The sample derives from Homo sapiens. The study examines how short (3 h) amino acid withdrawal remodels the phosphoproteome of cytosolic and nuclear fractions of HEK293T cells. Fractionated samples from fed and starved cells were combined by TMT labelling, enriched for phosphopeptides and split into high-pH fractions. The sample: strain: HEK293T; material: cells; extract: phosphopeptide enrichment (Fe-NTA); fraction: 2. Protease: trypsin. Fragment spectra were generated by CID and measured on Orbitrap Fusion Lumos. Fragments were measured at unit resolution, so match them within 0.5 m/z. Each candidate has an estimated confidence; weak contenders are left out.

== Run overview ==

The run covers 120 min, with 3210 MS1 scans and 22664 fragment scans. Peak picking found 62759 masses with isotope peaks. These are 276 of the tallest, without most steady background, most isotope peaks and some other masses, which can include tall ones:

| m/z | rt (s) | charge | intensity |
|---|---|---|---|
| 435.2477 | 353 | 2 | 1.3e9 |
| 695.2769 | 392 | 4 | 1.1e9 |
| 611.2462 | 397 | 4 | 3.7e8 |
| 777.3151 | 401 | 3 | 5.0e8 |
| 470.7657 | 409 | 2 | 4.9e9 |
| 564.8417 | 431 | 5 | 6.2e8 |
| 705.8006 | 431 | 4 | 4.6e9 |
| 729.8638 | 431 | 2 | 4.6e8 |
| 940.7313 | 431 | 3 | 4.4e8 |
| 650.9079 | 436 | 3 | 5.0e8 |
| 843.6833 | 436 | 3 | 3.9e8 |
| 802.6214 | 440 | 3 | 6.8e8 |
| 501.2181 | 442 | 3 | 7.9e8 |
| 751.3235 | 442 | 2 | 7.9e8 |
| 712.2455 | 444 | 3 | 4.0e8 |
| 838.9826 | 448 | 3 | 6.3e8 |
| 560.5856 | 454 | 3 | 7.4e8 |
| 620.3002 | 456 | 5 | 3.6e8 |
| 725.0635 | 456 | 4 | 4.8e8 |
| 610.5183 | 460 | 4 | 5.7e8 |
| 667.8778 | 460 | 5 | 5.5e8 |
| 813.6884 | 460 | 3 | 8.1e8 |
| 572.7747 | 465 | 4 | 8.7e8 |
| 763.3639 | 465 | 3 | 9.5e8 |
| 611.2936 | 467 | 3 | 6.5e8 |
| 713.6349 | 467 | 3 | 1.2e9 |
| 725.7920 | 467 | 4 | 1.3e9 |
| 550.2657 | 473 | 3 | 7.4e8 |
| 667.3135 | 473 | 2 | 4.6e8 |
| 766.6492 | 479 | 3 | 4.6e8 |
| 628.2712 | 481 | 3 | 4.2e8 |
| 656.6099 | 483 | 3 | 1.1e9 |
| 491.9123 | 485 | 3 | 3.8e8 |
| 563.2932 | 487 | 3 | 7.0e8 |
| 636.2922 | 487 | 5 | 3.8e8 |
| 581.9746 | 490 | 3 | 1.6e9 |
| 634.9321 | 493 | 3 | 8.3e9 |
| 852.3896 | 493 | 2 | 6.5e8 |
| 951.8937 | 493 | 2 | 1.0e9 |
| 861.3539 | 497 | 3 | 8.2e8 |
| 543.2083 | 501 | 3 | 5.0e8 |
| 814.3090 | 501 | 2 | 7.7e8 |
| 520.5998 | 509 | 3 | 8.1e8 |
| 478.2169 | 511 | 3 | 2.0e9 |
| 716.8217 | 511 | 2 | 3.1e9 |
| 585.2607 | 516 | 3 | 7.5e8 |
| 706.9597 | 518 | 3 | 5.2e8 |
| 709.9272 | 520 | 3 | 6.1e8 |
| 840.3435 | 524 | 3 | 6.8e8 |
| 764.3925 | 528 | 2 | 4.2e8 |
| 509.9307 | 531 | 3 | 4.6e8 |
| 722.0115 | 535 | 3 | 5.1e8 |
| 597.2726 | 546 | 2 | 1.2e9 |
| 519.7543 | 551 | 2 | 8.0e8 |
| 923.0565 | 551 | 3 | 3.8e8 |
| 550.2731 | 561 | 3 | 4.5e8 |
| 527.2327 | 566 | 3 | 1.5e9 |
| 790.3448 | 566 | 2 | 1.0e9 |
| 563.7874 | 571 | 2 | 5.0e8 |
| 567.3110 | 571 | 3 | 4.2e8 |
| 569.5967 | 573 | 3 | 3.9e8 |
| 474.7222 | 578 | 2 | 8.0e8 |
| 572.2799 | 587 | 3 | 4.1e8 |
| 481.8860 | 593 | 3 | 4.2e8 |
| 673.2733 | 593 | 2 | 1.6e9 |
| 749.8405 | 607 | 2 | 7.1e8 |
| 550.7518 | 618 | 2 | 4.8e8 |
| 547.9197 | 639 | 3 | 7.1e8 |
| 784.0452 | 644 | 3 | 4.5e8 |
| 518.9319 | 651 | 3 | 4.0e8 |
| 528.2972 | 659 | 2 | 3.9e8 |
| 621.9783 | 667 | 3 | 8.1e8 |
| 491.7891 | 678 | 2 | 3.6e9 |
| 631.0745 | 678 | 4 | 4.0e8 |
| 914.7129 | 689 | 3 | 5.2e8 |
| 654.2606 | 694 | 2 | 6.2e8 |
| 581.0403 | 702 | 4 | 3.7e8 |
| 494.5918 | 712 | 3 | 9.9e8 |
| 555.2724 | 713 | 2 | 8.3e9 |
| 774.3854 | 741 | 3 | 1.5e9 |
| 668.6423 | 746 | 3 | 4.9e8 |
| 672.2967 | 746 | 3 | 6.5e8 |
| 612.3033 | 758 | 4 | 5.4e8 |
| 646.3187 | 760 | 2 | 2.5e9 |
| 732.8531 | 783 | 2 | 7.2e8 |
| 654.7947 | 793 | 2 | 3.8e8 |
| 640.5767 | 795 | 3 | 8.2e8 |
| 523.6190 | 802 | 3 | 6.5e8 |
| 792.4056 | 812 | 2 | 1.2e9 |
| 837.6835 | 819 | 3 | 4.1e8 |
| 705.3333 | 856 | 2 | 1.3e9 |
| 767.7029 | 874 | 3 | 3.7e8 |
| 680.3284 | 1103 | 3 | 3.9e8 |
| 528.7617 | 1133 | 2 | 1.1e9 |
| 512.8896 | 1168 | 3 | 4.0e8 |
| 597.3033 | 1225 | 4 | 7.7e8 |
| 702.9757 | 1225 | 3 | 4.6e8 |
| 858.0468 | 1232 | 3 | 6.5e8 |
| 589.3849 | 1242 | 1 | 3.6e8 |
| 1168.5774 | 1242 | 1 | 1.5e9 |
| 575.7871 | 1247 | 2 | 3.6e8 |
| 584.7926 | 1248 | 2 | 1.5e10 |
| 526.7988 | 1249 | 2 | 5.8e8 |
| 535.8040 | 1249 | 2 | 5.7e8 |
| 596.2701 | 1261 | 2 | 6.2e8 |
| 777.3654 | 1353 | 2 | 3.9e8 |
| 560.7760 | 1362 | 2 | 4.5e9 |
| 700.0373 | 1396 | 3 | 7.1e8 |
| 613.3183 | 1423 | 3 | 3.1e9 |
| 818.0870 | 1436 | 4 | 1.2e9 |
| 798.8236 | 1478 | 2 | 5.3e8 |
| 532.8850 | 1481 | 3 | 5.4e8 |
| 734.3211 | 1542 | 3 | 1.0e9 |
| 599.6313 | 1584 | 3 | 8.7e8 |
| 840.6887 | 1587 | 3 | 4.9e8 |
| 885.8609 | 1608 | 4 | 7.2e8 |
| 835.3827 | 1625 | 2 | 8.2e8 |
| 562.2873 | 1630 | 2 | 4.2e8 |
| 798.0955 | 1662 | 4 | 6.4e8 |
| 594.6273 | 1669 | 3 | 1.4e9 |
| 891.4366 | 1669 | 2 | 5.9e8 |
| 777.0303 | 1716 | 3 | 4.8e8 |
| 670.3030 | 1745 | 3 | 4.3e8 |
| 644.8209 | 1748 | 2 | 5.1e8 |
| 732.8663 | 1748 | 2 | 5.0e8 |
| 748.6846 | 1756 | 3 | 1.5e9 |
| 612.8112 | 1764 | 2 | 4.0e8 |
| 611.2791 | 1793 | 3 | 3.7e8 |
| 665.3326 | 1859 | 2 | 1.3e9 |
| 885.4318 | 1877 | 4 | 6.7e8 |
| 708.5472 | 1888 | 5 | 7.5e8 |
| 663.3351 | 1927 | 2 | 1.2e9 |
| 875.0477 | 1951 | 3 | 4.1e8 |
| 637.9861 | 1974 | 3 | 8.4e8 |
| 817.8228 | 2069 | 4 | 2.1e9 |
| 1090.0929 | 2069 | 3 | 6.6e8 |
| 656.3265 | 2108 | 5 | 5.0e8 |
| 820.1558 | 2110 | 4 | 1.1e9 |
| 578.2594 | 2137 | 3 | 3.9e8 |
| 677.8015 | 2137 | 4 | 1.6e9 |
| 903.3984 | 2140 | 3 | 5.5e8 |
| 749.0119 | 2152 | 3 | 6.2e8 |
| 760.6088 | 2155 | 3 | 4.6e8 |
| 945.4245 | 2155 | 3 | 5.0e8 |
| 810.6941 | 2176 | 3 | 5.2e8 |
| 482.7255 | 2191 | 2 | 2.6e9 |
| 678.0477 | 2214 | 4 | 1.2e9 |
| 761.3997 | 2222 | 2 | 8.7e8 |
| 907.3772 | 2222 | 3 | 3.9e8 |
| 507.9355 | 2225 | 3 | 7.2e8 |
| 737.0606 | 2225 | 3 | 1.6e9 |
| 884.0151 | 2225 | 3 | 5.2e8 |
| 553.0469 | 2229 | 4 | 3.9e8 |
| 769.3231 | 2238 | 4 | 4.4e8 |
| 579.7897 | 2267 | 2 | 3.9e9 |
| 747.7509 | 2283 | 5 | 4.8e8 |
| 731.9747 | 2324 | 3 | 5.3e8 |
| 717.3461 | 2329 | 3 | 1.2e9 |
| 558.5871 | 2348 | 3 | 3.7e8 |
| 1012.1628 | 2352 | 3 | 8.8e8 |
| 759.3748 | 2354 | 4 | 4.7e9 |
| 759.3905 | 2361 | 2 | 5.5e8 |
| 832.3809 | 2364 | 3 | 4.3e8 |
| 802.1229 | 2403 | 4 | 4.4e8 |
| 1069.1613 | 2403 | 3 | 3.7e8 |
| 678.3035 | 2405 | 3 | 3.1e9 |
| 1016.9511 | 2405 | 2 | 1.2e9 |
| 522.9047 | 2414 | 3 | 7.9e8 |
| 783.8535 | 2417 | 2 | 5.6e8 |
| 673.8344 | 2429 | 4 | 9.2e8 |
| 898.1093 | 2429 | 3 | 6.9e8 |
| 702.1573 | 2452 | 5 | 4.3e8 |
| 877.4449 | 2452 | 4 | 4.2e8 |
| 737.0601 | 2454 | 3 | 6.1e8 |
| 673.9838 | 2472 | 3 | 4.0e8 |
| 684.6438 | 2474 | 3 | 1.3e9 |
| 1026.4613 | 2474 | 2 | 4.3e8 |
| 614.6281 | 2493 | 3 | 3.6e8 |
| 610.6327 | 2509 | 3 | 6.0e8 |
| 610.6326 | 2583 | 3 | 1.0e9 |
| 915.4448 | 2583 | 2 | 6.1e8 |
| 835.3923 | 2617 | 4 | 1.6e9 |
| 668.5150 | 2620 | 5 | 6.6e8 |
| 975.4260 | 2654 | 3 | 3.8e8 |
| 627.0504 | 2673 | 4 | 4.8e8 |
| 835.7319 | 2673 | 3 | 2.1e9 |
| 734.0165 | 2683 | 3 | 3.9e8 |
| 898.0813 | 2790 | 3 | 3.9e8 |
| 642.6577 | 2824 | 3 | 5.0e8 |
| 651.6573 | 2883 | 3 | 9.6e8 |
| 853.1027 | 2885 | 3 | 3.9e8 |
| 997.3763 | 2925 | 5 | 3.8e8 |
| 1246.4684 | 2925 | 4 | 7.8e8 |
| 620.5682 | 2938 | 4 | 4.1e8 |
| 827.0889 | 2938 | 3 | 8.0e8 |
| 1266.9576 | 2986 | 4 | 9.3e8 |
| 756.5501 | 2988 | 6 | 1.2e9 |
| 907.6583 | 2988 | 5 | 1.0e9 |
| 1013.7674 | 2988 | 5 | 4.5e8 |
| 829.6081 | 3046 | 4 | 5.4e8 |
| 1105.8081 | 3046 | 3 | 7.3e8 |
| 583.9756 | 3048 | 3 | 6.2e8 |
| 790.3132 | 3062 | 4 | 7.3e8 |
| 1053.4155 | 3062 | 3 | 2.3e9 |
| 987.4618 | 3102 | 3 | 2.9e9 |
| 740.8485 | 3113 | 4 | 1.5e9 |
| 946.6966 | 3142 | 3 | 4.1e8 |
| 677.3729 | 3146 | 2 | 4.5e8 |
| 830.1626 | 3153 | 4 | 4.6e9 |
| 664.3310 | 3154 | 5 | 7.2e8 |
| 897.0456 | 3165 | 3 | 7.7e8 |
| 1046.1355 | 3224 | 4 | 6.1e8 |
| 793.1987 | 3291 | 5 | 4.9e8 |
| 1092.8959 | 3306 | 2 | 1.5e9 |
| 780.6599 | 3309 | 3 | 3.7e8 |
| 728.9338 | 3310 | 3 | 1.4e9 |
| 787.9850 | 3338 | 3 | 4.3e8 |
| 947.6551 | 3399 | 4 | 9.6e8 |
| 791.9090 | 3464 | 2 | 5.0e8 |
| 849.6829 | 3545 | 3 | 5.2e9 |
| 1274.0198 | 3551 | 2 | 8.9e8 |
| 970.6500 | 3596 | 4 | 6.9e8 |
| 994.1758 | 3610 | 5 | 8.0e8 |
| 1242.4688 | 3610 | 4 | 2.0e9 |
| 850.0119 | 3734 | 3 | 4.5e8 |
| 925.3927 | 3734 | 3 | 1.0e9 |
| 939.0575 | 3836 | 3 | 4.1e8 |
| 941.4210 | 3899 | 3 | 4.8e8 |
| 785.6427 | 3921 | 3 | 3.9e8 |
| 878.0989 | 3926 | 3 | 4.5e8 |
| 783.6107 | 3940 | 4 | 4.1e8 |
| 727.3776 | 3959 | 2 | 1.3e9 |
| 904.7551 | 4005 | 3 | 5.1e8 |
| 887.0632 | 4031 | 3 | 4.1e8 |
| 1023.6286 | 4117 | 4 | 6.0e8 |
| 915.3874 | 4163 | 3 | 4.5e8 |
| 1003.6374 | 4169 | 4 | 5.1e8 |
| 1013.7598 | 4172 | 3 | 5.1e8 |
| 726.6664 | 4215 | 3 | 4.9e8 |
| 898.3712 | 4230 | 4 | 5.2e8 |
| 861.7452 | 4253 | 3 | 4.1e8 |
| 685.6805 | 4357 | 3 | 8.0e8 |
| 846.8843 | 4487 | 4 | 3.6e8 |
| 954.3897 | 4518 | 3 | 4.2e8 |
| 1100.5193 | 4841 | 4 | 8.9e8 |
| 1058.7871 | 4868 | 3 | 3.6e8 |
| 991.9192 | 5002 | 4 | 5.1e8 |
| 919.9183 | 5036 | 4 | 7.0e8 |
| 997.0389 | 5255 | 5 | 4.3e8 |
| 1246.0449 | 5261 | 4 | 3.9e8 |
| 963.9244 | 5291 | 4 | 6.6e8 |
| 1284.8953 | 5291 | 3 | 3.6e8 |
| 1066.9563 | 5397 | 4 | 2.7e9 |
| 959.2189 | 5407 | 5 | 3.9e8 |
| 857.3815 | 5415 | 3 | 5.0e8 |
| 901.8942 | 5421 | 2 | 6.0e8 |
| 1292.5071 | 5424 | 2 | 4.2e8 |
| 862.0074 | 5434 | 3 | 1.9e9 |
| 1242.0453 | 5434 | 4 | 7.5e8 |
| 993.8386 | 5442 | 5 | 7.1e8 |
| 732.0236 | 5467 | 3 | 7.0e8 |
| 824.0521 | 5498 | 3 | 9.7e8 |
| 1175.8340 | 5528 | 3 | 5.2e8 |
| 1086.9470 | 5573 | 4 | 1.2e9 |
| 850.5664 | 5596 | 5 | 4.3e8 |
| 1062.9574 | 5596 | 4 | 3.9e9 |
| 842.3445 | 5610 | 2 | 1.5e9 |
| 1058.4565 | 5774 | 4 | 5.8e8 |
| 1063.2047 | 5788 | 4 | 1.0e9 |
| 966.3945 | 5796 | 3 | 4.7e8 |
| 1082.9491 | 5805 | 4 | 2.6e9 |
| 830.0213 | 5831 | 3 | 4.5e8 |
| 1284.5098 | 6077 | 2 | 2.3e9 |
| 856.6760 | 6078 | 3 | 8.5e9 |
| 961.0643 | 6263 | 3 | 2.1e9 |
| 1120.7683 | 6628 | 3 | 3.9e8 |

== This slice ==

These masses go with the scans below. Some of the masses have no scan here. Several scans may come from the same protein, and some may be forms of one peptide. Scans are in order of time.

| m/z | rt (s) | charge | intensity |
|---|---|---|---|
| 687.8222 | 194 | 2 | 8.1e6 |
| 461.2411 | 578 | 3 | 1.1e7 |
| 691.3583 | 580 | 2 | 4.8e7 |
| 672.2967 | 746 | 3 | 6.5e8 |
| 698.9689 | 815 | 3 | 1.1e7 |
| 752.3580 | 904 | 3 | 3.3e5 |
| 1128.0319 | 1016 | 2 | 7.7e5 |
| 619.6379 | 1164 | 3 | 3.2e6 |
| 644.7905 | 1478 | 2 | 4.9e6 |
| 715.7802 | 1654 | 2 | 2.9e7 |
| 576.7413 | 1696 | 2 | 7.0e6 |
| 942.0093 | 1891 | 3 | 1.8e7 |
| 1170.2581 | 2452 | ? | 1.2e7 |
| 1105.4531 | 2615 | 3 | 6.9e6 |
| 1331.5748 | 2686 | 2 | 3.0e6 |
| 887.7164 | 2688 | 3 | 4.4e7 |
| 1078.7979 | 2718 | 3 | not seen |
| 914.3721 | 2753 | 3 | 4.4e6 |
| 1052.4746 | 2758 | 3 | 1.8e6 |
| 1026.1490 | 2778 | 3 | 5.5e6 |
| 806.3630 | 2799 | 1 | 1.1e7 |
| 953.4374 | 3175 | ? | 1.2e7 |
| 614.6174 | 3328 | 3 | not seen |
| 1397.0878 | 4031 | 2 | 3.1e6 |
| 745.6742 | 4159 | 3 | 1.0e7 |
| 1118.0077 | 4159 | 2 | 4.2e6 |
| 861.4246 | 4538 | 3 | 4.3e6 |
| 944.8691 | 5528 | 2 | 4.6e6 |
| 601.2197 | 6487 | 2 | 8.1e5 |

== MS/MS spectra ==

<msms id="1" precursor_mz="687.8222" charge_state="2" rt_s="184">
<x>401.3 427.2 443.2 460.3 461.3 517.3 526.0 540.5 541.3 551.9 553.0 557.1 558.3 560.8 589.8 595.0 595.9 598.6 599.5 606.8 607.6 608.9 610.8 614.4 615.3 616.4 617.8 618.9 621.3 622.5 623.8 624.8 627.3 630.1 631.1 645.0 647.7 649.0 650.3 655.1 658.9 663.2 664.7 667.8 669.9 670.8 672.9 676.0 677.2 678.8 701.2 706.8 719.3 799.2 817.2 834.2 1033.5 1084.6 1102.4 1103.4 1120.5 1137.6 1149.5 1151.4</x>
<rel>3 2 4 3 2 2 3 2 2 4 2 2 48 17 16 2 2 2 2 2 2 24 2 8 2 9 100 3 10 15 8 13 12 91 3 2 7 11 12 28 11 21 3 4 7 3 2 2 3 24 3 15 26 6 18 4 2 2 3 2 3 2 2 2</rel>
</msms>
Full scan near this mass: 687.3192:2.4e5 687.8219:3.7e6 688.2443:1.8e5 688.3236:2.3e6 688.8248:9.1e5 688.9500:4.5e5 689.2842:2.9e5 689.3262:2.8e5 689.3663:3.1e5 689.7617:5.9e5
Fragment annotation:
  817.2 y6
  443.2 b2 +(tmt)-GR
  558.3 b3 +D
  1033.5 b7
  719.3 y6-98
  541.3 b3-17
  627.3 b4-18
  1102.4 b8-98
  551.9 b8-98^2
  678.8 precursor-18^2
  1103.4 b8-98 isotope
ID: (tmt)-GRDSPYQS(ph)R (very low, 35%) or (tmt)-GRDS(ph)PYQSR (very low, 15%) or another sequence or form (low, 50%)

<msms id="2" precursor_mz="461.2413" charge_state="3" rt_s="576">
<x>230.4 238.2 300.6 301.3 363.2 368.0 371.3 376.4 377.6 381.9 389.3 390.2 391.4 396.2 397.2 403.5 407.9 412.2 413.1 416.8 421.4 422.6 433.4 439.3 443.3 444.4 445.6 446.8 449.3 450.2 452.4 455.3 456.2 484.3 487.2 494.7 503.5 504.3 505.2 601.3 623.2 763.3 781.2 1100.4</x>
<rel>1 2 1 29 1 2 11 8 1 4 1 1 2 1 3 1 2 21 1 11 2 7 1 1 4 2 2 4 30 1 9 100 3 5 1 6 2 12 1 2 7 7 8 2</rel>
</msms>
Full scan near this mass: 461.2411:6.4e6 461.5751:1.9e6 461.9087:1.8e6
Fragment annotation:
  376.4 y1 +K(tmt)
  504.3 y2 +Q
  601.3 y3 +P
  301.3 y3^2
  397.2 b1 +(tmt)-S(ph)
  623.2 b3 +PE
  781.2 b5 +GT
  371.3 y5-18^2
  484.3 y7-18^2
  763.3 b5-18
  494.7 b7-18^2
  455.3 precursor-18^3
  377.6 y1 isotope
  505.2 y2 isotope
ID: (tmt)-S(ph)PEGTPQK(tmt) (fairly high, 90%) or (tmt)-SPEGT(ph)PQK(tmt) (very low, 5%)

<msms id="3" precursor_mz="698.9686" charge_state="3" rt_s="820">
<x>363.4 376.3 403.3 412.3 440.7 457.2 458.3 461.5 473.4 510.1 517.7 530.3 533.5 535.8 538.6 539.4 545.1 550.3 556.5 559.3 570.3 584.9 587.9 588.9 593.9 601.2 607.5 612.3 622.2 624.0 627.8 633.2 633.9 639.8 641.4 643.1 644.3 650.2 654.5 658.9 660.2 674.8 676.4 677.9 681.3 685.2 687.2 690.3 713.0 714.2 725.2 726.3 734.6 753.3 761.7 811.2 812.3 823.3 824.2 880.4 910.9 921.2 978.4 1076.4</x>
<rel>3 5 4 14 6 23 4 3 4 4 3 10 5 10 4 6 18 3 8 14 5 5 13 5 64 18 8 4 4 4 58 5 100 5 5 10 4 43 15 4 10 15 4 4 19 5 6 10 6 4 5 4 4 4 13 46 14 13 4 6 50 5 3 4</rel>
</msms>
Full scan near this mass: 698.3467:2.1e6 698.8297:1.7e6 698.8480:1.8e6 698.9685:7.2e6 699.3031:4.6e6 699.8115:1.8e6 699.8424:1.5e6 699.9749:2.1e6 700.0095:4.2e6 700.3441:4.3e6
Fragment annotation:
  457.2 y4
  811.2 y8
  978.4 y9 +S(ph)
  587.9 y11^2 +PV
  921.2 b5
  880.4 y9-98
  440.7 y9-98^2
  530.3 y10-18^2
  622.2 y12-98^2
  823.3 b5-98
  412.3 b5-98^2
  593.9 b8-98^2
  633.9 b8-18^2
  677.9 b10-98^2
  559.3 a3 or b7^2
  643.1 y6 or b8^2
  761.7 b11-17^2 or b11-18^2
  458.3 y4 isotope
  812.3 y8 isotope
  824.2 b5-98 isotope
ID: (tmt)-RNSS(ph)S(ph)PVS(ph)PASVPGQR (medium, 65%) or (tmt)-RNS(ph)SS(ph)PVS(ph)PASVPGQR (very low, 30%)

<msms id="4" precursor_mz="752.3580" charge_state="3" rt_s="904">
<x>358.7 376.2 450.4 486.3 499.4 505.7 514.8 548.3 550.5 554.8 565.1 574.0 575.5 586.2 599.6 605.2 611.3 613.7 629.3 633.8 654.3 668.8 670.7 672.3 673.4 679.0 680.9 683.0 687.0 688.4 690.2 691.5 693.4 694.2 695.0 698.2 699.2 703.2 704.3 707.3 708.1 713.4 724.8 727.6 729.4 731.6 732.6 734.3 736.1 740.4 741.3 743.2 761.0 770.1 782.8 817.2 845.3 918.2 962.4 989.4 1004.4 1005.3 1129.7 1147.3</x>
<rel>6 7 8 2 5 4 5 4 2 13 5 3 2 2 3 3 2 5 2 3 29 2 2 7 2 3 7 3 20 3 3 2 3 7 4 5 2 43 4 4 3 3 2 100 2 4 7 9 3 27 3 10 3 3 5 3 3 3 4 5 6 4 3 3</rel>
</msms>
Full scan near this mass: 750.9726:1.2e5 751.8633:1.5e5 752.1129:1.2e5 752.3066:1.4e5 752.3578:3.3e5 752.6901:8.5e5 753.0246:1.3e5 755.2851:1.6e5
Fragment annotation:
  376.2 y1 +K(tmt)
  548.3 y3 +GD
  554.8 y9^2
  633.8 y11^2 +GT
  989.4 b9
ID: (tmt)-AEGDSAGTAGTPGGT(ph)PAGDK(tmt) (medium, 75%) or (tmt)-AEGDSAGTAGT(ph)PGGTPAGDK(tmt) (very low, 10%)

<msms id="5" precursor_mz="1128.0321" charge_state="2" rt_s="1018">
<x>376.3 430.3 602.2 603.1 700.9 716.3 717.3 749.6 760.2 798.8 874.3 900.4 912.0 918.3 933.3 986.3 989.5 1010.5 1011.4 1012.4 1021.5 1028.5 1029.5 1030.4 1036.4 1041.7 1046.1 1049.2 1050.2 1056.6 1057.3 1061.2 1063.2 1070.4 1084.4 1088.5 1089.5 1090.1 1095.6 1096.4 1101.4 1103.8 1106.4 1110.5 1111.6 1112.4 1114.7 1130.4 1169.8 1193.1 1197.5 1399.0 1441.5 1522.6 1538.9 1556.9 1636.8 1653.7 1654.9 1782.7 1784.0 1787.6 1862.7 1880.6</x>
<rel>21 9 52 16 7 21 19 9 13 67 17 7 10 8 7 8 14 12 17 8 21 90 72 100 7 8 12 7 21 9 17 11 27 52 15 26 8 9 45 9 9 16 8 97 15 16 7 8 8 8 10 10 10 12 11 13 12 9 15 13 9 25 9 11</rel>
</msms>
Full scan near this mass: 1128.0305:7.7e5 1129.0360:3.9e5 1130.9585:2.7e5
Fragment annotation:
  376.3 y1 +K(tmt)
  716.3 y5
  874.3 y7 +GT
  1028.5 y9 +PG
  1653.7 y16
  430.3 b2 +(tmt)-AE
  602.2 b4 +GD
  760.2 b6 +SA
  918.3 b8 +GT
  989.5 b9 +A
  1010.5 y9-18
  1011.4 y9-17
  900.4 b8-18
  1441.5 b15-98
  603.1 b4 isotope
  1012.4 y9-17 isotope
  1029.5 y9 isotope
ID: (tmt)-AEGDSAGTAGT(ph)PGGTPAGDK(tmt) (fairly high, 90%) or (tmt)-AEGDSAGTAGTPGGT(ph)PAGDK(tmt) (very low, 5%)

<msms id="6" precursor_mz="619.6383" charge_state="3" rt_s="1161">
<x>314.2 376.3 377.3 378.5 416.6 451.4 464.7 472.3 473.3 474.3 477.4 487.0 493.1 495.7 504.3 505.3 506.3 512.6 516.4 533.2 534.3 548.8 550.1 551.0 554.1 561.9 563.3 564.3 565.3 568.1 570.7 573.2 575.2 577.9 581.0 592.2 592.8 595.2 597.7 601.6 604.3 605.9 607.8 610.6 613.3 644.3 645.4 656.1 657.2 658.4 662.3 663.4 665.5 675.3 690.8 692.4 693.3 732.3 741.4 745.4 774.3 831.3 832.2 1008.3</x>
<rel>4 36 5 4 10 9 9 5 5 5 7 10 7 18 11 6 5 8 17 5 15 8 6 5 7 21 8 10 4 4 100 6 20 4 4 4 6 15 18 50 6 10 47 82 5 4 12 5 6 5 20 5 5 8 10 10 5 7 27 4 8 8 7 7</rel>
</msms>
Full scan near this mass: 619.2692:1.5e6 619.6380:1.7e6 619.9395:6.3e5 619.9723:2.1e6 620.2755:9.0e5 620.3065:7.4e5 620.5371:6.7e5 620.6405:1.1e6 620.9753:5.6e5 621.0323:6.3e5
Fragment annotation:
  376.3 y1 +K(tmt)
  477.4 y2 +T
  534.3 y3 +G
  504.3 y8^2
  1008.3 b8
  597.7 b10^2 +GE
  690.8 b12^2 +EG
  741.4 b13^2 +T
  516.4 y3-18
  645.4 y4-18
  564.3 b4-98
  644.3 b4-18
  665.5 b5-98
  745.4 b5-18
  548.8 b10-98^2
  613.3 b11-98^2
  692.4 b13-98^2
  662.3 b4 or b11^2
  377.3 y1 isotope
ID: (tmt)-APS(ph)PTSSAGEEGTK(tmt) (low, 55%) or (tmt)-APSPTS(ph)SAGEEGTK(tmt) (very low, 20%) or (tmt)-APSPTSS(ph)AGEEGTK(tmt) (very low, 15%) or (tmt)-APSPT(ph)SSAGEEGTK(tmt) (very low, 10%)

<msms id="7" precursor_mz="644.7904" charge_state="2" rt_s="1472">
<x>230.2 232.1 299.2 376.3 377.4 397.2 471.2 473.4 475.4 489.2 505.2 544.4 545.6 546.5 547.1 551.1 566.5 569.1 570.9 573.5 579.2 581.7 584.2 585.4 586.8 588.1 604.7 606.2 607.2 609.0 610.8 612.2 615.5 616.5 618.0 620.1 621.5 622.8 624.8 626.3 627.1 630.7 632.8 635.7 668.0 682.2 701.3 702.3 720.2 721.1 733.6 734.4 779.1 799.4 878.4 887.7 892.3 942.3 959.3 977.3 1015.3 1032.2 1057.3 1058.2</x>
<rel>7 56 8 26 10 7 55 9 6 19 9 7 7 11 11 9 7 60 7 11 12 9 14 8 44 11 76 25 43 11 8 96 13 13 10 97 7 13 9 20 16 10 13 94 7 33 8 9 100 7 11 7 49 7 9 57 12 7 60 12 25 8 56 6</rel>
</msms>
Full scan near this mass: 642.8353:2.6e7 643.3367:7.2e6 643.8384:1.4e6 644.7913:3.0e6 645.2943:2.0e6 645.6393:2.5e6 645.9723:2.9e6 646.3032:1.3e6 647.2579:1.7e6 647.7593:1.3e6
Fragment annotation:
  232.1 y2 +GR
  607.2 y5 +PYD
  720.2 y6 +L
  892.3 y8 +GD
  397.2 b1 +(tmt)-S(ph)
  569.1 b3 +GD
  682.2 b4 +L
  942.3 b6 +PY
  1057.3 b7 +D
  471.2 b3-98
  551.1 b3-18
  584.2 b4-98
  959.3 b7-98
  635.7 precursor-18^2
  721.1 y6 isotope
  1058.2 b7 isotope
ID: (tmt)-S(ph)GDLPYDGR (high, 99%)

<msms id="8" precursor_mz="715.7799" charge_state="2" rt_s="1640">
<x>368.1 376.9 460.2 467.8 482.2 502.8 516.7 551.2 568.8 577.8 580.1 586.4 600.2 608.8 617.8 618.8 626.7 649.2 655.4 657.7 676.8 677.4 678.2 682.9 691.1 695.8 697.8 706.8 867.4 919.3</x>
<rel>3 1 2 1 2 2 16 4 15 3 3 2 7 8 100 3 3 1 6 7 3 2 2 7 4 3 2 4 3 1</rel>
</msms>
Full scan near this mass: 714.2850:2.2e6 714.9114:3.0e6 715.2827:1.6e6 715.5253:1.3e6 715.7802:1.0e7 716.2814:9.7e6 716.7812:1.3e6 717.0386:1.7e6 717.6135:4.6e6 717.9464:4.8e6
Fragment annotation:
  586.4 b3 +(tmt)-SIR
  580.1 y5-98
  655.4 b4-98
  516.7 b7-98^2
  600.2 b8-98^2
  706.8 precursor-18^2
ID: (tmt)-SIRS(ph)PS(ph)LS(ph)D (fairly high, 95%)

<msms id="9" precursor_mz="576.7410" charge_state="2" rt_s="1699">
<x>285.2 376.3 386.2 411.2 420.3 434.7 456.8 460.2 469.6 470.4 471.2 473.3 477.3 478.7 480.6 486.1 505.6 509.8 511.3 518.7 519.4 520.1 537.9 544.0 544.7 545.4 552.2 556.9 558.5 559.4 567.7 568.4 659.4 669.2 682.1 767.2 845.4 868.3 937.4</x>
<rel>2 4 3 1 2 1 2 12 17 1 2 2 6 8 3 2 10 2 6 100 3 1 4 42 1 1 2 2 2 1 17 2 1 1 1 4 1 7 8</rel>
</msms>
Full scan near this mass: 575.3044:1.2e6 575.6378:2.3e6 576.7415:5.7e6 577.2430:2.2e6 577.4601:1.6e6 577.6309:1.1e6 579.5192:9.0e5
Fragment annotation:
  285.2 y2 +S(ph)V
  386.2 y3 +T
  471.2 b2 +(tmt)-LQ
  767.2 b4 +S(ph)E
  868.3 b5 +T
  669.2 b4-98
  937.4 b6-98
  567.7 precursor-18^2
ID: (tmt)-LQS(ph)ETS(ph)V (fairly high, 85%) or another sequence or form (very low, 15%)

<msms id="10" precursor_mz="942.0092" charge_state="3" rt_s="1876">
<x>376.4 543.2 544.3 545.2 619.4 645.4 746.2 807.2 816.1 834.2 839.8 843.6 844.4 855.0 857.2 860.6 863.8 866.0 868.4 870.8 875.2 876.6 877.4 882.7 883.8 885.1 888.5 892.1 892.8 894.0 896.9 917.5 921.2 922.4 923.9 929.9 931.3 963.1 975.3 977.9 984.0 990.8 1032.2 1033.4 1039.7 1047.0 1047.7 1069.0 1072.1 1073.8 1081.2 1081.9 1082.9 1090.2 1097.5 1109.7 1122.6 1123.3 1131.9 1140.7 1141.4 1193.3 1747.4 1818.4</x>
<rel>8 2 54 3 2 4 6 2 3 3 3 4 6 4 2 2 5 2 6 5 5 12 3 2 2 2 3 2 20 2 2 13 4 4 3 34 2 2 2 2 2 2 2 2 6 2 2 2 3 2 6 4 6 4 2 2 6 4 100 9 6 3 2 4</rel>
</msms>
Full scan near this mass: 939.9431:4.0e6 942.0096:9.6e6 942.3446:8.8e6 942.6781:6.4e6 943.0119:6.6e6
Fragment annotation: none made
ID: no peptide assigned

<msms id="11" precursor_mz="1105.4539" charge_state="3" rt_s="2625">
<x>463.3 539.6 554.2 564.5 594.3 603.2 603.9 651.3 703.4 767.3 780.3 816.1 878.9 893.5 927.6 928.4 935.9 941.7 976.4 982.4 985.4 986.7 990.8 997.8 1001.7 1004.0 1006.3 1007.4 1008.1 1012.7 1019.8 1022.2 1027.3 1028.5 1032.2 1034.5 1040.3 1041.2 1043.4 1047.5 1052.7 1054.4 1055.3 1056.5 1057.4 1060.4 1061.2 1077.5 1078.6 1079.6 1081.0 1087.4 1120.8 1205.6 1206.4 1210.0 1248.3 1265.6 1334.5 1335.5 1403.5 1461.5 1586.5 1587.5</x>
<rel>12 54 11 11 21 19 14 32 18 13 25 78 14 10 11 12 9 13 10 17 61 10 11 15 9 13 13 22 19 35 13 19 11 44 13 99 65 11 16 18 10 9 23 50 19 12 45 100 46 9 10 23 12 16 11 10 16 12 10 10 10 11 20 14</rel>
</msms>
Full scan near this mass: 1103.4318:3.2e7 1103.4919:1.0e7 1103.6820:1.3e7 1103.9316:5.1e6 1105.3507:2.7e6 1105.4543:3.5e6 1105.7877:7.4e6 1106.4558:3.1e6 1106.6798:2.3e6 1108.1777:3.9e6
Fragment annotation:
  463.3 y2 +SK(tmt)
  564.5 y3 +T
  651.3 y4 +S
  780.3 y5 +E
  893.5 y6 +L
  1077.5 y8 +PS
  539.6 y8^2
  1205.6 y9 +Q
  1334.5 y10 +E
  703.4 y11^2 +A
  816.1 y13^2 +PQ
  1034.5 y17^2
  1265.6 y20^2 +S(ph)QS(ph)
  990.8 b15^2
  1055.3 b16^2 +E
  878.9 y15-98^2
  1248.3 b9-98
  1586.5 b12-98
  941.7 b15-98^2
  1006.3 b16-98^2
  767.3 y12^2 or b5-18
  985.4 y16^2 or y17-98^2
  1078.6 y8 isotope
  1206.4 y9 isotope
  1335.5 y10 isotope
  1587.5 b12-98 isotope
ID: (tmt)-DTS(ph)ATS(ph)QS(ph)VNGS(ph)PQAEQPSLESTSK(tmt) (very low, 30%) or (tmt)-DTSAT(ph)S(ph)QS(ph)VNGS(ph)PQAEQPSLESTSK(tmt) (very low, 15%) or (tmt)-DT(ph)SATS(ph)QS(ph)VNGS(ph)PQAEQPSLESTSK(tmt) (very low, 15%) or (tmt)-DT(ph)S(ph)ATSQS(ph)VNGS(ph)PQAEQPSLESTSK(tmt) (very low, 10%) or another sequence or form (very low, 30%)

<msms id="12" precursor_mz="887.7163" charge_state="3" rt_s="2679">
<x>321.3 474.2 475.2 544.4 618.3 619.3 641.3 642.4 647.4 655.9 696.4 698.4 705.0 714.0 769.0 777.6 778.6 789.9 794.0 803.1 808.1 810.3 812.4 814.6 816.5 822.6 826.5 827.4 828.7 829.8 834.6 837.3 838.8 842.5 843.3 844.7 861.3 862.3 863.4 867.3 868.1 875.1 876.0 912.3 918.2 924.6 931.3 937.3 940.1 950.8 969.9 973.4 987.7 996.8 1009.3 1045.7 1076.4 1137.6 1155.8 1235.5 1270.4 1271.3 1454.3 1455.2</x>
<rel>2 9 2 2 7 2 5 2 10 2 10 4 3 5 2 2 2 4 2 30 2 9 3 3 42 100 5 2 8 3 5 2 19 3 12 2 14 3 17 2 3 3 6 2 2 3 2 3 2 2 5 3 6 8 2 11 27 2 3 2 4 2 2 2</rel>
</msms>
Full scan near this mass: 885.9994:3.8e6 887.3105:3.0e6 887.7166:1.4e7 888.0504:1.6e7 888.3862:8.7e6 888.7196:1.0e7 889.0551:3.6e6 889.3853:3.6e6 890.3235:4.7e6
Fragment annotation:
  474.2 y4
  641.3 y5 +S(ph)
  321.3 y5^2
  912.3 y8 +EAA
  1009.3 y9 +P
  1235.5 y11 +PE
  696.4 y12^2 +R
  1270.4 b9
  940.1 b14^2
  647.4 y12-98^2
  973.4 y18-98^2
  861.3 b6-98
  826.5 b13-98^2
  1045.7 b17-98^2
  803.1 y15-98^2 or y14^2
  843.3 y15-17^2 or y15-18^2
  642.4 y5 isotope
  862.3 b6-98 isotope
  1271.3 b9 isotope
ID: (tmt)-SWDSSS(ph)PVDRPEPEAAS(ph)PTTR (low, 50%) or (tmt)-SWDS(ph)SSPVDRPEPEAAS(ph)PTTR (very low, 20%) or (tmt)-SWDSS(ph)SPVDRPEPEAAS(ph)PTTR (very low, 20%) or (tmt)-S(ph)WDSSSPVDRPEPEAAS(ph)PTTR (very low, 5%)

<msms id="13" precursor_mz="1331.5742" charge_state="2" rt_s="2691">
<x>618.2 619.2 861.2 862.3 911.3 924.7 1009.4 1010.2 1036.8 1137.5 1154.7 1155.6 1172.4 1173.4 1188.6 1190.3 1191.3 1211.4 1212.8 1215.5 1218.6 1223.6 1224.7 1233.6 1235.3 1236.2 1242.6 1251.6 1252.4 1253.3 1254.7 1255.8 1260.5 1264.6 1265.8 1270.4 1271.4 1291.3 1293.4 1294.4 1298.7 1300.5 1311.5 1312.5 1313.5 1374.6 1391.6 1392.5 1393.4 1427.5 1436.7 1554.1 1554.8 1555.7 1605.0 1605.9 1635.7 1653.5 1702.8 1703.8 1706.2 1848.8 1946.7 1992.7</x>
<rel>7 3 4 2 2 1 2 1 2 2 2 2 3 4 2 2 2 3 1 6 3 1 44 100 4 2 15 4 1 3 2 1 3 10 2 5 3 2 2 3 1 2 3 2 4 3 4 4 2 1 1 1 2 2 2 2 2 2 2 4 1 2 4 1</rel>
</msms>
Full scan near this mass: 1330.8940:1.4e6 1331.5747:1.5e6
Fragment annotation:
  1009.4 y9
  1235.3 y11 +PE
  1391.6 y12 +R
  618.2 b3 +(tmt)-SWD
  1270.4 b9
  911.3 y9-98
  1293.4 y12-98
  1374.6 y12-17
  861.2 b6-98
  1172.4 b9-98
  1253.3 b9-17
  1554.8 b12-98
  1242.6 a9
  619.2 b3 isotope
  862.3 b6-98 isotope
  1010.2 y9 isotope
  1236.2 y11 isotope
  1271.4 b9 isotope
  1392.5 y12 isotope
  1555.7 b12-98 isotope
ID: (tmt)-SWDSSS(ph)PVDRPEPEAAS(ph)PTTR with an M+1 precursor (low, 45%) or (tmt)-SWDS(ph)SSPVDRPEPEAAS(ph)PTTR with an M+1 precursor (very low, 15%) or (tmt)-SWDSS(ph)SPVDRPEPEAAS(ph)PTTR with an M+1 precursor (very low, 10%) or (tmt)-SWDSSS(ph)PVDRPEPEAASPTT(ph)R with an M+1 precursor (very low, 5%) or another sequence or form (very low, 25%)

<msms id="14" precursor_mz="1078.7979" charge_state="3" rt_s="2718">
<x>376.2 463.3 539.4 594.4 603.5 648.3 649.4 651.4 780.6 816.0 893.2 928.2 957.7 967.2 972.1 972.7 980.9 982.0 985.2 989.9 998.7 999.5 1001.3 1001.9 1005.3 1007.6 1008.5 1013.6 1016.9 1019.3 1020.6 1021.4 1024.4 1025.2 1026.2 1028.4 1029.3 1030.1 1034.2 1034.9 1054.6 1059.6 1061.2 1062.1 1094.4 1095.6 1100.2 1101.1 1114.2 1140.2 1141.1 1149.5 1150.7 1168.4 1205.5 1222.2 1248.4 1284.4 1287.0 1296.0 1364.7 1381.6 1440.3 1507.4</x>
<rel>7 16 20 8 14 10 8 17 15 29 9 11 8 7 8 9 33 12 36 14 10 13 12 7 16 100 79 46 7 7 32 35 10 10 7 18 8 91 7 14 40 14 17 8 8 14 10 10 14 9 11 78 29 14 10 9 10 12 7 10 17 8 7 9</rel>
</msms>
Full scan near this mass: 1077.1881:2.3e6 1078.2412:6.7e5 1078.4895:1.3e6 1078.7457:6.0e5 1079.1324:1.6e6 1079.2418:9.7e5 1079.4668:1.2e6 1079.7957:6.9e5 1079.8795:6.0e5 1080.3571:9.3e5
Fragment annotation:
  376.2 y1 +K(tmt)
  463.3 y2 +S
  651.4 y4 +ST
  780.6 y5 +E
  980.9 y7 +SL
  539.4 y8^2 +P
  1205.5 y9 +Q
  603.5 y9^2
  816.0 y13^2
  928.2 y15^2 +GS(ph)
  985.2 y16^2 +N
  1034.9 y17^2 +V
  1059.6 y8-18
  1149.5 b8-18
  1168.4 b9-98
  1248.4 b9-18
  1287.0 b22-98^2
  982.0 y7 isotope
ID: (tmt)-DTS(ph)ATS(ph)QSVNGS(ph)PQAEQPSLESTSK(tmt) (very low, 25%) or (tmt)-DTS(ph)AT(ph)SQSVNGS(ph)PQAEQPSLESTSK(tmt) (very low, 15%) or (tmt)-DT(ph)S(ph)ATSQSVNGS(ph)PQAEQPSLESTSK(tmt) (very low, 15%) or (tmt)-DT(ph)SATS(ph)QSVNGS(ph)PQAEQPSLESTSK(tmt) (very low, 10%) or another sequence or form (very low, 35%)

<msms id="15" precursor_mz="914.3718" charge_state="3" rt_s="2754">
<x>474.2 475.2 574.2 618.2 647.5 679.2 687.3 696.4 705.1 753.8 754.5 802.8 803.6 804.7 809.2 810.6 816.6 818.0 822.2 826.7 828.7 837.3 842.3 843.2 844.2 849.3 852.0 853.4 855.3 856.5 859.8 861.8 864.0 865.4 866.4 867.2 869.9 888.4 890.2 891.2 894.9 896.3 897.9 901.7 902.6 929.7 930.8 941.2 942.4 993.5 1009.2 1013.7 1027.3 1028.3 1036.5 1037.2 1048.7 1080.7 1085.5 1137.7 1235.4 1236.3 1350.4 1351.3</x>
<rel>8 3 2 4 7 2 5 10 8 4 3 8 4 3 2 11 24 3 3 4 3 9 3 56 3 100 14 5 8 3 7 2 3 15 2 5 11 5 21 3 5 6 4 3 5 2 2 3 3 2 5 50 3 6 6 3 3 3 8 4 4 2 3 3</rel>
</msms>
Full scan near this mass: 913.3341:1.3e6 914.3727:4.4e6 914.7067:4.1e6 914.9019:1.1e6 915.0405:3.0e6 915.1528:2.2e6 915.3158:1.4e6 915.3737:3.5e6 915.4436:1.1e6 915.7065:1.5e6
Fragment annotation:
  474.2 y4
  696.4 y12^2
  852.0 y15^2 +PVD
  1350.4 b9
  1013.7 y18-98^2
  818.0 b12-98^2
  1085.5 b17-98^2
  475.2 y4 isotope
  1351.3 b9 isotope
ID: (tmt)-SWDS(ph)SS(ph)PVDRPEPEAAS(ph)PTTR (low, 50%) or (tmt)-SWDSS(ph)S(ph)PVDRPEPEAAS(ph)PTTR (very low, 30%) or (tmt)-SWDS(ph)S(ph)SPVDRPEPEAAS(ph)PTTR (very low, 10%) or (tmt)-S(ph)WDSSS(ph)PVDRPEPEAAS(ph)PTTR (very low, 5%)

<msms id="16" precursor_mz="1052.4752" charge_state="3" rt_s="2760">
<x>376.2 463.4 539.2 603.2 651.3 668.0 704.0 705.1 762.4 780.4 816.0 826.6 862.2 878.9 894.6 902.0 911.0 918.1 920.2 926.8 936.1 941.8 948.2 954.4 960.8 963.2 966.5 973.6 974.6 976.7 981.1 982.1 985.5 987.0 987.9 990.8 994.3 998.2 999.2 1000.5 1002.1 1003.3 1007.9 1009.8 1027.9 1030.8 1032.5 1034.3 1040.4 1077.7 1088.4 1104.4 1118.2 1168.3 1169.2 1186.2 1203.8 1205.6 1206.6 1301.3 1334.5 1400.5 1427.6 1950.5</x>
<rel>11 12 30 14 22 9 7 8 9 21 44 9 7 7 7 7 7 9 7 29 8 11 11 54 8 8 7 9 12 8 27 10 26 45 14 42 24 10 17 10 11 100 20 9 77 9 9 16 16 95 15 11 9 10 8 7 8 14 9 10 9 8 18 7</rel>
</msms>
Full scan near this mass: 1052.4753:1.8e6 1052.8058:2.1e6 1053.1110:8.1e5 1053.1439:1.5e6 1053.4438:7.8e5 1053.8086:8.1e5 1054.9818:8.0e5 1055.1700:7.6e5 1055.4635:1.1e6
Fragment annotation:
  376.2 y1 +K(tmt)
  463.4 y2 +S
  651.3 y4 +ST
  780.4 y5 +E
  1077.7 y8 +PSL
  539.2 y8^2
  1205.6 y9 +Q
  1334.5 y10 +E
  668.0 y10^2
  816.0 y13^2 +PQA
  985.5 y16^2 +N(deam)GS(ph)
  1186.2 y20^2
  1000.5 b7
  1301.3 b10 +SVN(deam)
  1040.4 b17^2
  762.4 y5-18
  878.9 y15-98^2
  1427.6 b12-98
  862.2 b15-98^2
  926.8 b16-98^2
  990.8 b17-98^2
  1030.8 b17-18^2
  1088.4 b18^2 or b9-98
  1206.6 y9 isotope
ID: (tmt)-DTSAT(ph)SQSVN(deam)GS(ph)PQAEQPSLESTSK(tmt) (medium, 80%) or another sequence or form (very low, 20%)

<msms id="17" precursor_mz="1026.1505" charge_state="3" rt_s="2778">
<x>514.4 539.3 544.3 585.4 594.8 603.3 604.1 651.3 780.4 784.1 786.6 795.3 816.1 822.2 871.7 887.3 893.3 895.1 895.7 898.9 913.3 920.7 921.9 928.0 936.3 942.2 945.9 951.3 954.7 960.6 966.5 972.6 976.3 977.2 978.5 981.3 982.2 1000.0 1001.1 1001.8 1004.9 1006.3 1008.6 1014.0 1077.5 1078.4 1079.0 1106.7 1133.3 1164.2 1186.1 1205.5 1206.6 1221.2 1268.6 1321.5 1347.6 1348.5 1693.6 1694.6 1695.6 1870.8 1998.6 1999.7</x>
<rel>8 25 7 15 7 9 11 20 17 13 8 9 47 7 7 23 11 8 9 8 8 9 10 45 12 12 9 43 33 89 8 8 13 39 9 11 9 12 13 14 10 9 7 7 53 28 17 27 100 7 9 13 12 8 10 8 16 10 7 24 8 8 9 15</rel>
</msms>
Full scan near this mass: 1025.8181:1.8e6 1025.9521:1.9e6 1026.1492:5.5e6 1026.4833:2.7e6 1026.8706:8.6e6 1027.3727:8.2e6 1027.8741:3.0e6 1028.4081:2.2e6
Fragment annotation:
  651.3 y4
  780.4 y5 +E
  893.3 y6 +L
  1077.5 y8 +PS
  539.3 y8^2
  1205.5 y9 +Q
  603.3 y9^2
  816.1 y13^2
  945.9 y16^2 +N(deam)GS
  1186.1 y20^2
  604.1 b4
  544.3 b8^2
  871.7 b15^2
  1870.8 b16 +E
  1998.6 b17 +Q
  1000.0 b17^2
  1347.6 b12-98
  822.2 b15-98^2
  951.3 b17-98^2
  1164.2 b21-98^2
  936.3 b16^2 or y16-18^2
  1078.4 y8 isotope
  1206.6 y9 isotope
  1348.5 b12-98 isotope
ID: (tmt)-DTSATS(ph)QSVN(deam)GSPQAEQPSLESTSK(tmt) with an M+1 precursor (medium, 75%) or (tmt)-DTSATS(ph)Q(deam)SVNGSPQAEQPSLESTSK(tmt) with an M+1 precursor (very low, 5%) or another sequence or form (very low, 20%)

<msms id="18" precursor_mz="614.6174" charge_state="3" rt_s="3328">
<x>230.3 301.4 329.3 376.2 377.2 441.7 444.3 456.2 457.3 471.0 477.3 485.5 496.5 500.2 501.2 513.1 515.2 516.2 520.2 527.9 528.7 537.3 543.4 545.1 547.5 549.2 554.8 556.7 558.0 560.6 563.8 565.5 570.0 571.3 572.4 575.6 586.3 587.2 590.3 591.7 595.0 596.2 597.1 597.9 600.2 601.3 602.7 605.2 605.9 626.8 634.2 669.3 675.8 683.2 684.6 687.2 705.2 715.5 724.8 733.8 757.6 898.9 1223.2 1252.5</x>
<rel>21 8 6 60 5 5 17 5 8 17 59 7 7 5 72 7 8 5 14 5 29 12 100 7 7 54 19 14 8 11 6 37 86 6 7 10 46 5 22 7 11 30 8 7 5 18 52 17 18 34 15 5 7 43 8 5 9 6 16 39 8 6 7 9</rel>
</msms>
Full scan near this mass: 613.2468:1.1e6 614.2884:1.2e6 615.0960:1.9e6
Fragment annotation:
  376.2 y1 +K(tmt)
  477.3 y2 +T
  590.3 y3 +L
  705.2 y4 +D
  1252.5 b8
  626.8 b8^2
  683.2 b9^2 +L
  733.8 b10^2 +T
  572.4 y3-18
  457.3 y6-18^2
  520.2 b7-98^2
  634.2 b9-98^2
  684.6 b10-98^2
  724.8 b10-18^2
  377.2 y1 isotope
ID: (tmt)-S(ph)LM(ox)SS(ph)PEDLTK(tmt) (low, 55%) or (tmt)-SLM(ox)S(ph)S(ph)PEDLTK(tmt) (very low, 25%) or (tmt)-S(ph)LM(ox)S(ph)SPEDLTK(tmt) (very low, 15%)

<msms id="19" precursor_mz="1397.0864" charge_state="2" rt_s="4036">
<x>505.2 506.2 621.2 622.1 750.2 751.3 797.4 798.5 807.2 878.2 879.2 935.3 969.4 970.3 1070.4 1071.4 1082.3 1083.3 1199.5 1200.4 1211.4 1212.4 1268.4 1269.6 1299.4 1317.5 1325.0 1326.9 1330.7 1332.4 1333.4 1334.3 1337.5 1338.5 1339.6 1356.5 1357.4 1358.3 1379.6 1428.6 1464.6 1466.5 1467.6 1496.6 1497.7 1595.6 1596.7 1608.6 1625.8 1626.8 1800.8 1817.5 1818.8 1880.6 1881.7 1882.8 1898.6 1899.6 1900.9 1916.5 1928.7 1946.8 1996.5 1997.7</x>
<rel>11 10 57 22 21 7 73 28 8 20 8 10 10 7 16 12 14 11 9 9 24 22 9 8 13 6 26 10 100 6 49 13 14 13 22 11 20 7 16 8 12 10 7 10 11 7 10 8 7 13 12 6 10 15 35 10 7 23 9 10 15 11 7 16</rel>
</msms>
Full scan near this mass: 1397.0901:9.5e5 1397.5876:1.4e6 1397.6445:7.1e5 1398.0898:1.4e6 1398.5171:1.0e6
Fragment annotation:
  505.2 y2 +EK(tmt)
  797.4 y4 +YE
  969.4 y6 +GD
  1070.4 y7 +T
  1199.5 y8 +E
  506.2 b2 +(tmt)-FE
  621.2 b3 +D
  750.2 b4 +E
  807.2 b5 +G
  878.2 b6 +A
  935.3 b7 +G
  1082.3 b8 +F
  1211.4 b9 +E
  1881.7 b15
  1268.4 y9-18
  1817.5 y14-98
  1496.6 b12-98
  1625.8 b13-98
  622.1 b3 isotope
  751.3 b4 isotope
  798.5 y4 isotope
  879.2 b6 isotope
  970.3 y6 isotope
  1071.4 y7 isotope
  1083.3 b8 isotope
  1212.4 b9 isotope
  1882.8 b15 isotope
ID: (tmt)-FEDEGAGFEES(ph)SETGDYEEK(tmt) (low, 50%) or (tmt)-FEDEGAGFEESS(ph)ETGDYEEK(tmt) (low, 45%)

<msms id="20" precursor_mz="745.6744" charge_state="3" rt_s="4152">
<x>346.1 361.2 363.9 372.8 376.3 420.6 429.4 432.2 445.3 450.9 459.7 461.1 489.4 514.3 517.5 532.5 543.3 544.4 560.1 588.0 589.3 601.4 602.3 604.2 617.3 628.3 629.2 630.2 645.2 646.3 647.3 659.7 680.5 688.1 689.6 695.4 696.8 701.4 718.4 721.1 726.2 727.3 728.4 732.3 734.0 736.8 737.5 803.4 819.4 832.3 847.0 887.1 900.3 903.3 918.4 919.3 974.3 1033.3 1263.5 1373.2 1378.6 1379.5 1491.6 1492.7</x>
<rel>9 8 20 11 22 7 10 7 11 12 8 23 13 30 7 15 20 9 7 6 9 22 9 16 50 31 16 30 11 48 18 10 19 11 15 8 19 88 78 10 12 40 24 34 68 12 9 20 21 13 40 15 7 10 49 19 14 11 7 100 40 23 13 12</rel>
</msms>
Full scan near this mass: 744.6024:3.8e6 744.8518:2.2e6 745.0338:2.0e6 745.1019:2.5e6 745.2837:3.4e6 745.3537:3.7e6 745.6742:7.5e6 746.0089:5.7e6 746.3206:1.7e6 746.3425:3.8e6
Fragment annotation:
  376.3 y1 +K(tmt)
  543.3 y2 +S(ph)
  630.2 y3 +S
  372.8 y4^2 +N
  429.4 y5^2 +I
  601.4 b3 +(tmt)-EIE
  732.3 b4 +M
  819.4 b5 +S
  918.4 b6 +V
  459.7 b6^2
  1033.3 b7 +D
  517.5 b7^2
  1263.5 b9 +DD
  1378.6 b10 +D
  1491.6 b11 +I
  803.4 b12^2 +N
  847.0 b13^2 +S
  445.3 y2-98
  646.3 y4-98
  727.3 y4-17
  900.3 b6-18
  737.5 b11-18^2
  659.7 y9^2 or y10-98^2
  602.3 b3 isotope
  647.3 y4-98 isotope
  728.4 y4-17 isotope
  919.3 b6 isotope
  1379.5 b10 isotope
  1492.7 b11 isotope
ID: (tmt)-EIEMSVDDDDINSS(ph)K(tmt) (high, 98%)

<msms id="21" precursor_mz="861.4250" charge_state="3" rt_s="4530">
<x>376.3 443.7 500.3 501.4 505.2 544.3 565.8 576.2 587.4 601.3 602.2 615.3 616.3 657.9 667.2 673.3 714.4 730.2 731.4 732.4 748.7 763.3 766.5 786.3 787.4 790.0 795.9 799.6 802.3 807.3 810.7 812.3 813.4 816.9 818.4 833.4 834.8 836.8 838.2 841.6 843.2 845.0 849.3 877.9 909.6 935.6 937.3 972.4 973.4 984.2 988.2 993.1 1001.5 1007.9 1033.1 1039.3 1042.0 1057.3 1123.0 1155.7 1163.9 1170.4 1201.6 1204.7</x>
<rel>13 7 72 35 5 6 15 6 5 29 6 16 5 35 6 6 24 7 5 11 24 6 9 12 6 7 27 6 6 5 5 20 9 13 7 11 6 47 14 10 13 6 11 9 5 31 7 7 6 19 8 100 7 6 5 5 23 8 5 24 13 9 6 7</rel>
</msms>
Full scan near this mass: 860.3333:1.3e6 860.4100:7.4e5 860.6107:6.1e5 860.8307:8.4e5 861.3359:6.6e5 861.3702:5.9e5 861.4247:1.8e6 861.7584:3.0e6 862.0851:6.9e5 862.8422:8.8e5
Fragment annotation:
  500.3 y4
  615.3 y5 +D
  730.2 y6 +D
  849.3 y14^2
  1001.5 b5
  565.8 b6^2 +E
  1201.6 b7 +A
  601.3 b7^2
  657.9 b8^2 +L
  714.4 b9^2 +L
  1204.7 b17^2
  877.9 b12-98^2
  935.6 b13-98^2
  993.1 b14-98^2
  1042.0 b14^2 or b15-98^2
  1155.7 b17-98^2 or y9
  616.3 y5 isotope
ID: (tmt)-VK(tmt)AEDEALLS(ph)EEDDPIDR (high, 99%)

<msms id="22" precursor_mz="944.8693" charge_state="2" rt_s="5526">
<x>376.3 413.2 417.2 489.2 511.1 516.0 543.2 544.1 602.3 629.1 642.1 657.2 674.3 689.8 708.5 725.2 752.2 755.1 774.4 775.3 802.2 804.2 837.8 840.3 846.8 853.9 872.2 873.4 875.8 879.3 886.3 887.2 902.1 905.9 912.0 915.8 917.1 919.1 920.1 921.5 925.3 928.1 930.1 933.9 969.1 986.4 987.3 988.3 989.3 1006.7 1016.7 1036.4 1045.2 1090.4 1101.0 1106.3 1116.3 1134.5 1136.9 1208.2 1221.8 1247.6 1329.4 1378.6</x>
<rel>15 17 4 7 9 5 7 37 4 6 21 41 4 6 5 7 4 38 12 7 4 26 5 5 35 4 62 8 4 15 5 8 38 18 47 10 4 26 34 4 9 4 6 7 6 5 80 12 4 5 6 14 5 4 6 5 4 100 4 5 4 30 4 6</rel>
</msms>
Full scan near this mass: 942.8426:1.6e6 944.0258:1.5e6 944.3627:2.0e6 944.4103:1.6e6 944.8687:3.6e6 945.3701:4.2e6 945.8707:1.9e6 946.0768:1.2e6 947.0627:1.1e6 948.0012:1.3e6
Fragment annotation:
  376.3 y1 +K(tmt)
  543.2 y2 +S(ph)
  674.3 y3 +M
  872.2 y5 +PT
  987.3 y6 +D
  1134.5 y7 +F
  1247.6 y8 +I
  1378.6 y9 +M
  689.8 y9^2
  840.3 y12^2 +GDE
  511.1 b4
  642.1 b5 +M
  755.1 b6 +I
  902.1 b7 +F
  774.4 y5-98
  1036.4 y7-98
  1116.3 y7-18
  413.2 b4-98
  544.1 b5-98
  657.2 b6-98
  804.2 b7-98
  919.1 b8-98
  873.4 y5 isotope
  988.3 y6 isotope
ID: (ac)-S(ph)GDEMIFDPTMS(ph)K(tmt) (high, 99%)

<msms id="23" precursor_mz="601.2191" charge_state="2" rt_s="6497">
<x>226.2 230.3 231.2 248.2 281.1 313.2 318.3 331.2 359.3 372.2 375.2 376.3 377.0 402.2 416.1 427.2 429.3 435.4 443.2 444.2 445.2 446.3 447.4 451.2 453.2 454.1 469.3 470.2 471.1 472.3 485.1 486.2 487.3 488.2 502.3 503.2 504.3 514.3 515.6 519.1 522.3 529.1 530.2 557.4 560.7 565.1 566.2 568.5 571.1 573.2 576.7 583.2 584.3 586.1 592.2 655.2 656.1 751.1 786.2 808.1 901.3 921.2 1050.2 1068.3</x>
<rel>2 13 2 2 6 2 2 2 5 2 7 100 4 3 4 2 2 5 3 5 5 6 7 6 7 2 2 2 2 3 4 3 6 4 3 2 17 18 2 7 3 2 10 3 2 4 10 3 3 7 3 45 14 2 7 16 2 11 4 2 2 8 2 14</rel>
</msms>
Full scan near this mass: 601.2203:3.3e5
Fragment annotation: none made
ID: none found

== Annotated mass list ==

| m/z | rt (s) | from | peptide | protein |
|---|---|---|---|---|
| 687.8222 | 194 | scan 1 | (tmt)-GRDSPYQS(ph)R (only a guess) | SRSF9, if the peptide is right |
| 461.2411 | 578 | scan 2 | (tmt)-S(ph)PEGTPQK(tmt) (site uncertain) | ZC3HC1 |
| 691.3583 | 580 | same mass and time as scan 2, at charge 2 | (tmt)-S(ph)PEGTPQK(tmt) (site uncertain) | ZC3HC1 |
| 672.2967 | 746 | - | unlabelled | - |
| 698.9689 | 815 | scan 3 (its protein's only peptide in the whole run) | (tmt)-RNSS(ph)S(ph)PVS(ph)PASVPGQR (site uncertain) | IRF2BPL (rests on one peptide) |
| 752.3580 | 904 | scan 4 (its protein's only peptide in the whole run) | (tmt)-AEGDSAGTAGTPGGT(ph)PAGDK(tmt) (site uncertain) | SMARCD2 (rests on one peptide) |
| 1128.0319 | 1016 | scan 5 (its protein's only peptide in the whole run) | (tmt)-AEGDSAGTAGT(ph)PGGTPAGDK(tmt) (site uncertain) | SMARCD2 (rests on one peptide) |
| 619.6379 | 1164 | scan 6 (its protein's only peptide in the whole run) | (tmt)-APS(ph)PTSSAGEEGTK(tmt) (site uncertain) | MTCL2 (rests on one peptide) |
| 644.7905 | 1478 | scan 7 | (tmt)-S(ph)GDLPYDGR | LSR |
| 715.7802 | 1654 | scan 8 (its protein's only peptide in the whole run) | (tmt)-SIRS(ph)PS(ph)LS(ph)D | TAF2 (rests on one peptide) |
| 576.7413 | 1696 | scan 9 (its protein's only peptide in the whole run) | (tmt)-LQS(ph)ETS(ph)V | VANGL1 (or a close relative) (rests on one peptide) |
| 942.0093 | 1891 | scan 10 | unlabelled | - |
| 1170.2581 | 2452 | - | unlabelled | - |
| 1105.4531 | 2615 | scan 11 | (tmt)-DTS(ph)ATS(ph)QS(ph)VNGS(ph)PQAEQPSLESTSK(tmt) (only a guess) | ZC3HC1, if the peptide is right |
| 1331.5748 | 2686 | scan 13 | (tmt)-SWDSSS(ph)PVDRPEPEAAS(ph)PTTR with an M+1 precursor (only a guess) | ZC3HC1, if the peptide is right |
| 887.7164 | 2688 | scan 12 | (tmt)-SWDSSS(ph)PVDRPEPEAAS(ph)PTTR (site uncertain) | ZC3HC1 |
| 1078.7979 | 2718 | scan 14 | (tmt)-DTS(ph)ATS(ph)QSVNGS(ph)PQAEQPSLESTSK(tmt) (only a guess) | ZC3HC1, if the peptide is right |
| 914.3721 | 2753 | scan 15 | (tmt)-SWDS(ph)SS(ph)PVDRPEPEAAS(ph)PTTR (site uncertain) | ZC3HC1 |
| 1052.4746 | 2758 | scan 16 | (tmt)-DTSAT(ph)SQSVN(deam)GS(ph)PQAEQPSLESTSK(tmt) (uncertain) | ZC3HC1, if the peptide is right |
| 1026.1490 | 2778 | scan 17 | (tmt)-DTSATS(ph)QSVN(deam)GSPQAEQPSLESTSK(tmt) with an M+1 precursor (uncertain) | ZC3HC1 |
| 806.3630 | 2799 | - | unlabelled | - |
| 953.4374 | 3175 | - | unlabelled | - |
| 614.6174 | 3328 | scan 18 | (tmt)-S(ph)LM(ox)SS(ph)PEDLTK(tmt) (site uncertain) | MAP1B |
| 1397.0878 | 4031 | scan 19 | (tmt)-FEDEGAGFEES(ph)SETGDYEEK(tmt) (site uncertain) | MAP1B |
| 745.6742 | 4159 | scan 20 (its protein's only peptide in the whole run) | (tmt)-EIEMSVDDDDINSS(ph)K(tmt) | ANLN (rests on one peptide) |
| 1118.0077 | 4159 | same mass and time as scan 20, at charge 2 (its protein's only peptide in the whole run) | (tmt)-EIEMSVDDDDINSS(ph)K(tmt) | ANLN (rests on one peptide) |
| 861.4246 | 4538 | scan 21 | (tmt)-VK(tmt)AEDEALLS(ph)EEDDPIDR | NOTCH2 |
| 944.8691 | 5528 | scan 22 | (ac)-S(ph)GDEMIFDPTMS(ph)K(tmt) | EIF2S2 |
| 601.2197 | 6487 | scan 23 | unlabelled | - |

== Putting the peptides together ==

- Scans 2, 12, 15 and 17: 3 peptides of Zinc finger C3HC-type protein 1 (ZC3HC1, Q86WB0). These scans cover residues 24-31, 51-75 and 354-374 of its 502 residues. Scans 11, 13, 14 and 16 may belong here too.
- Scans 18 and 19: 2 peptides of Microtubule-associated protein 1B (MAP1B, P46821). These scans cover residues 828-838 and 926-945 of its 2468 residues.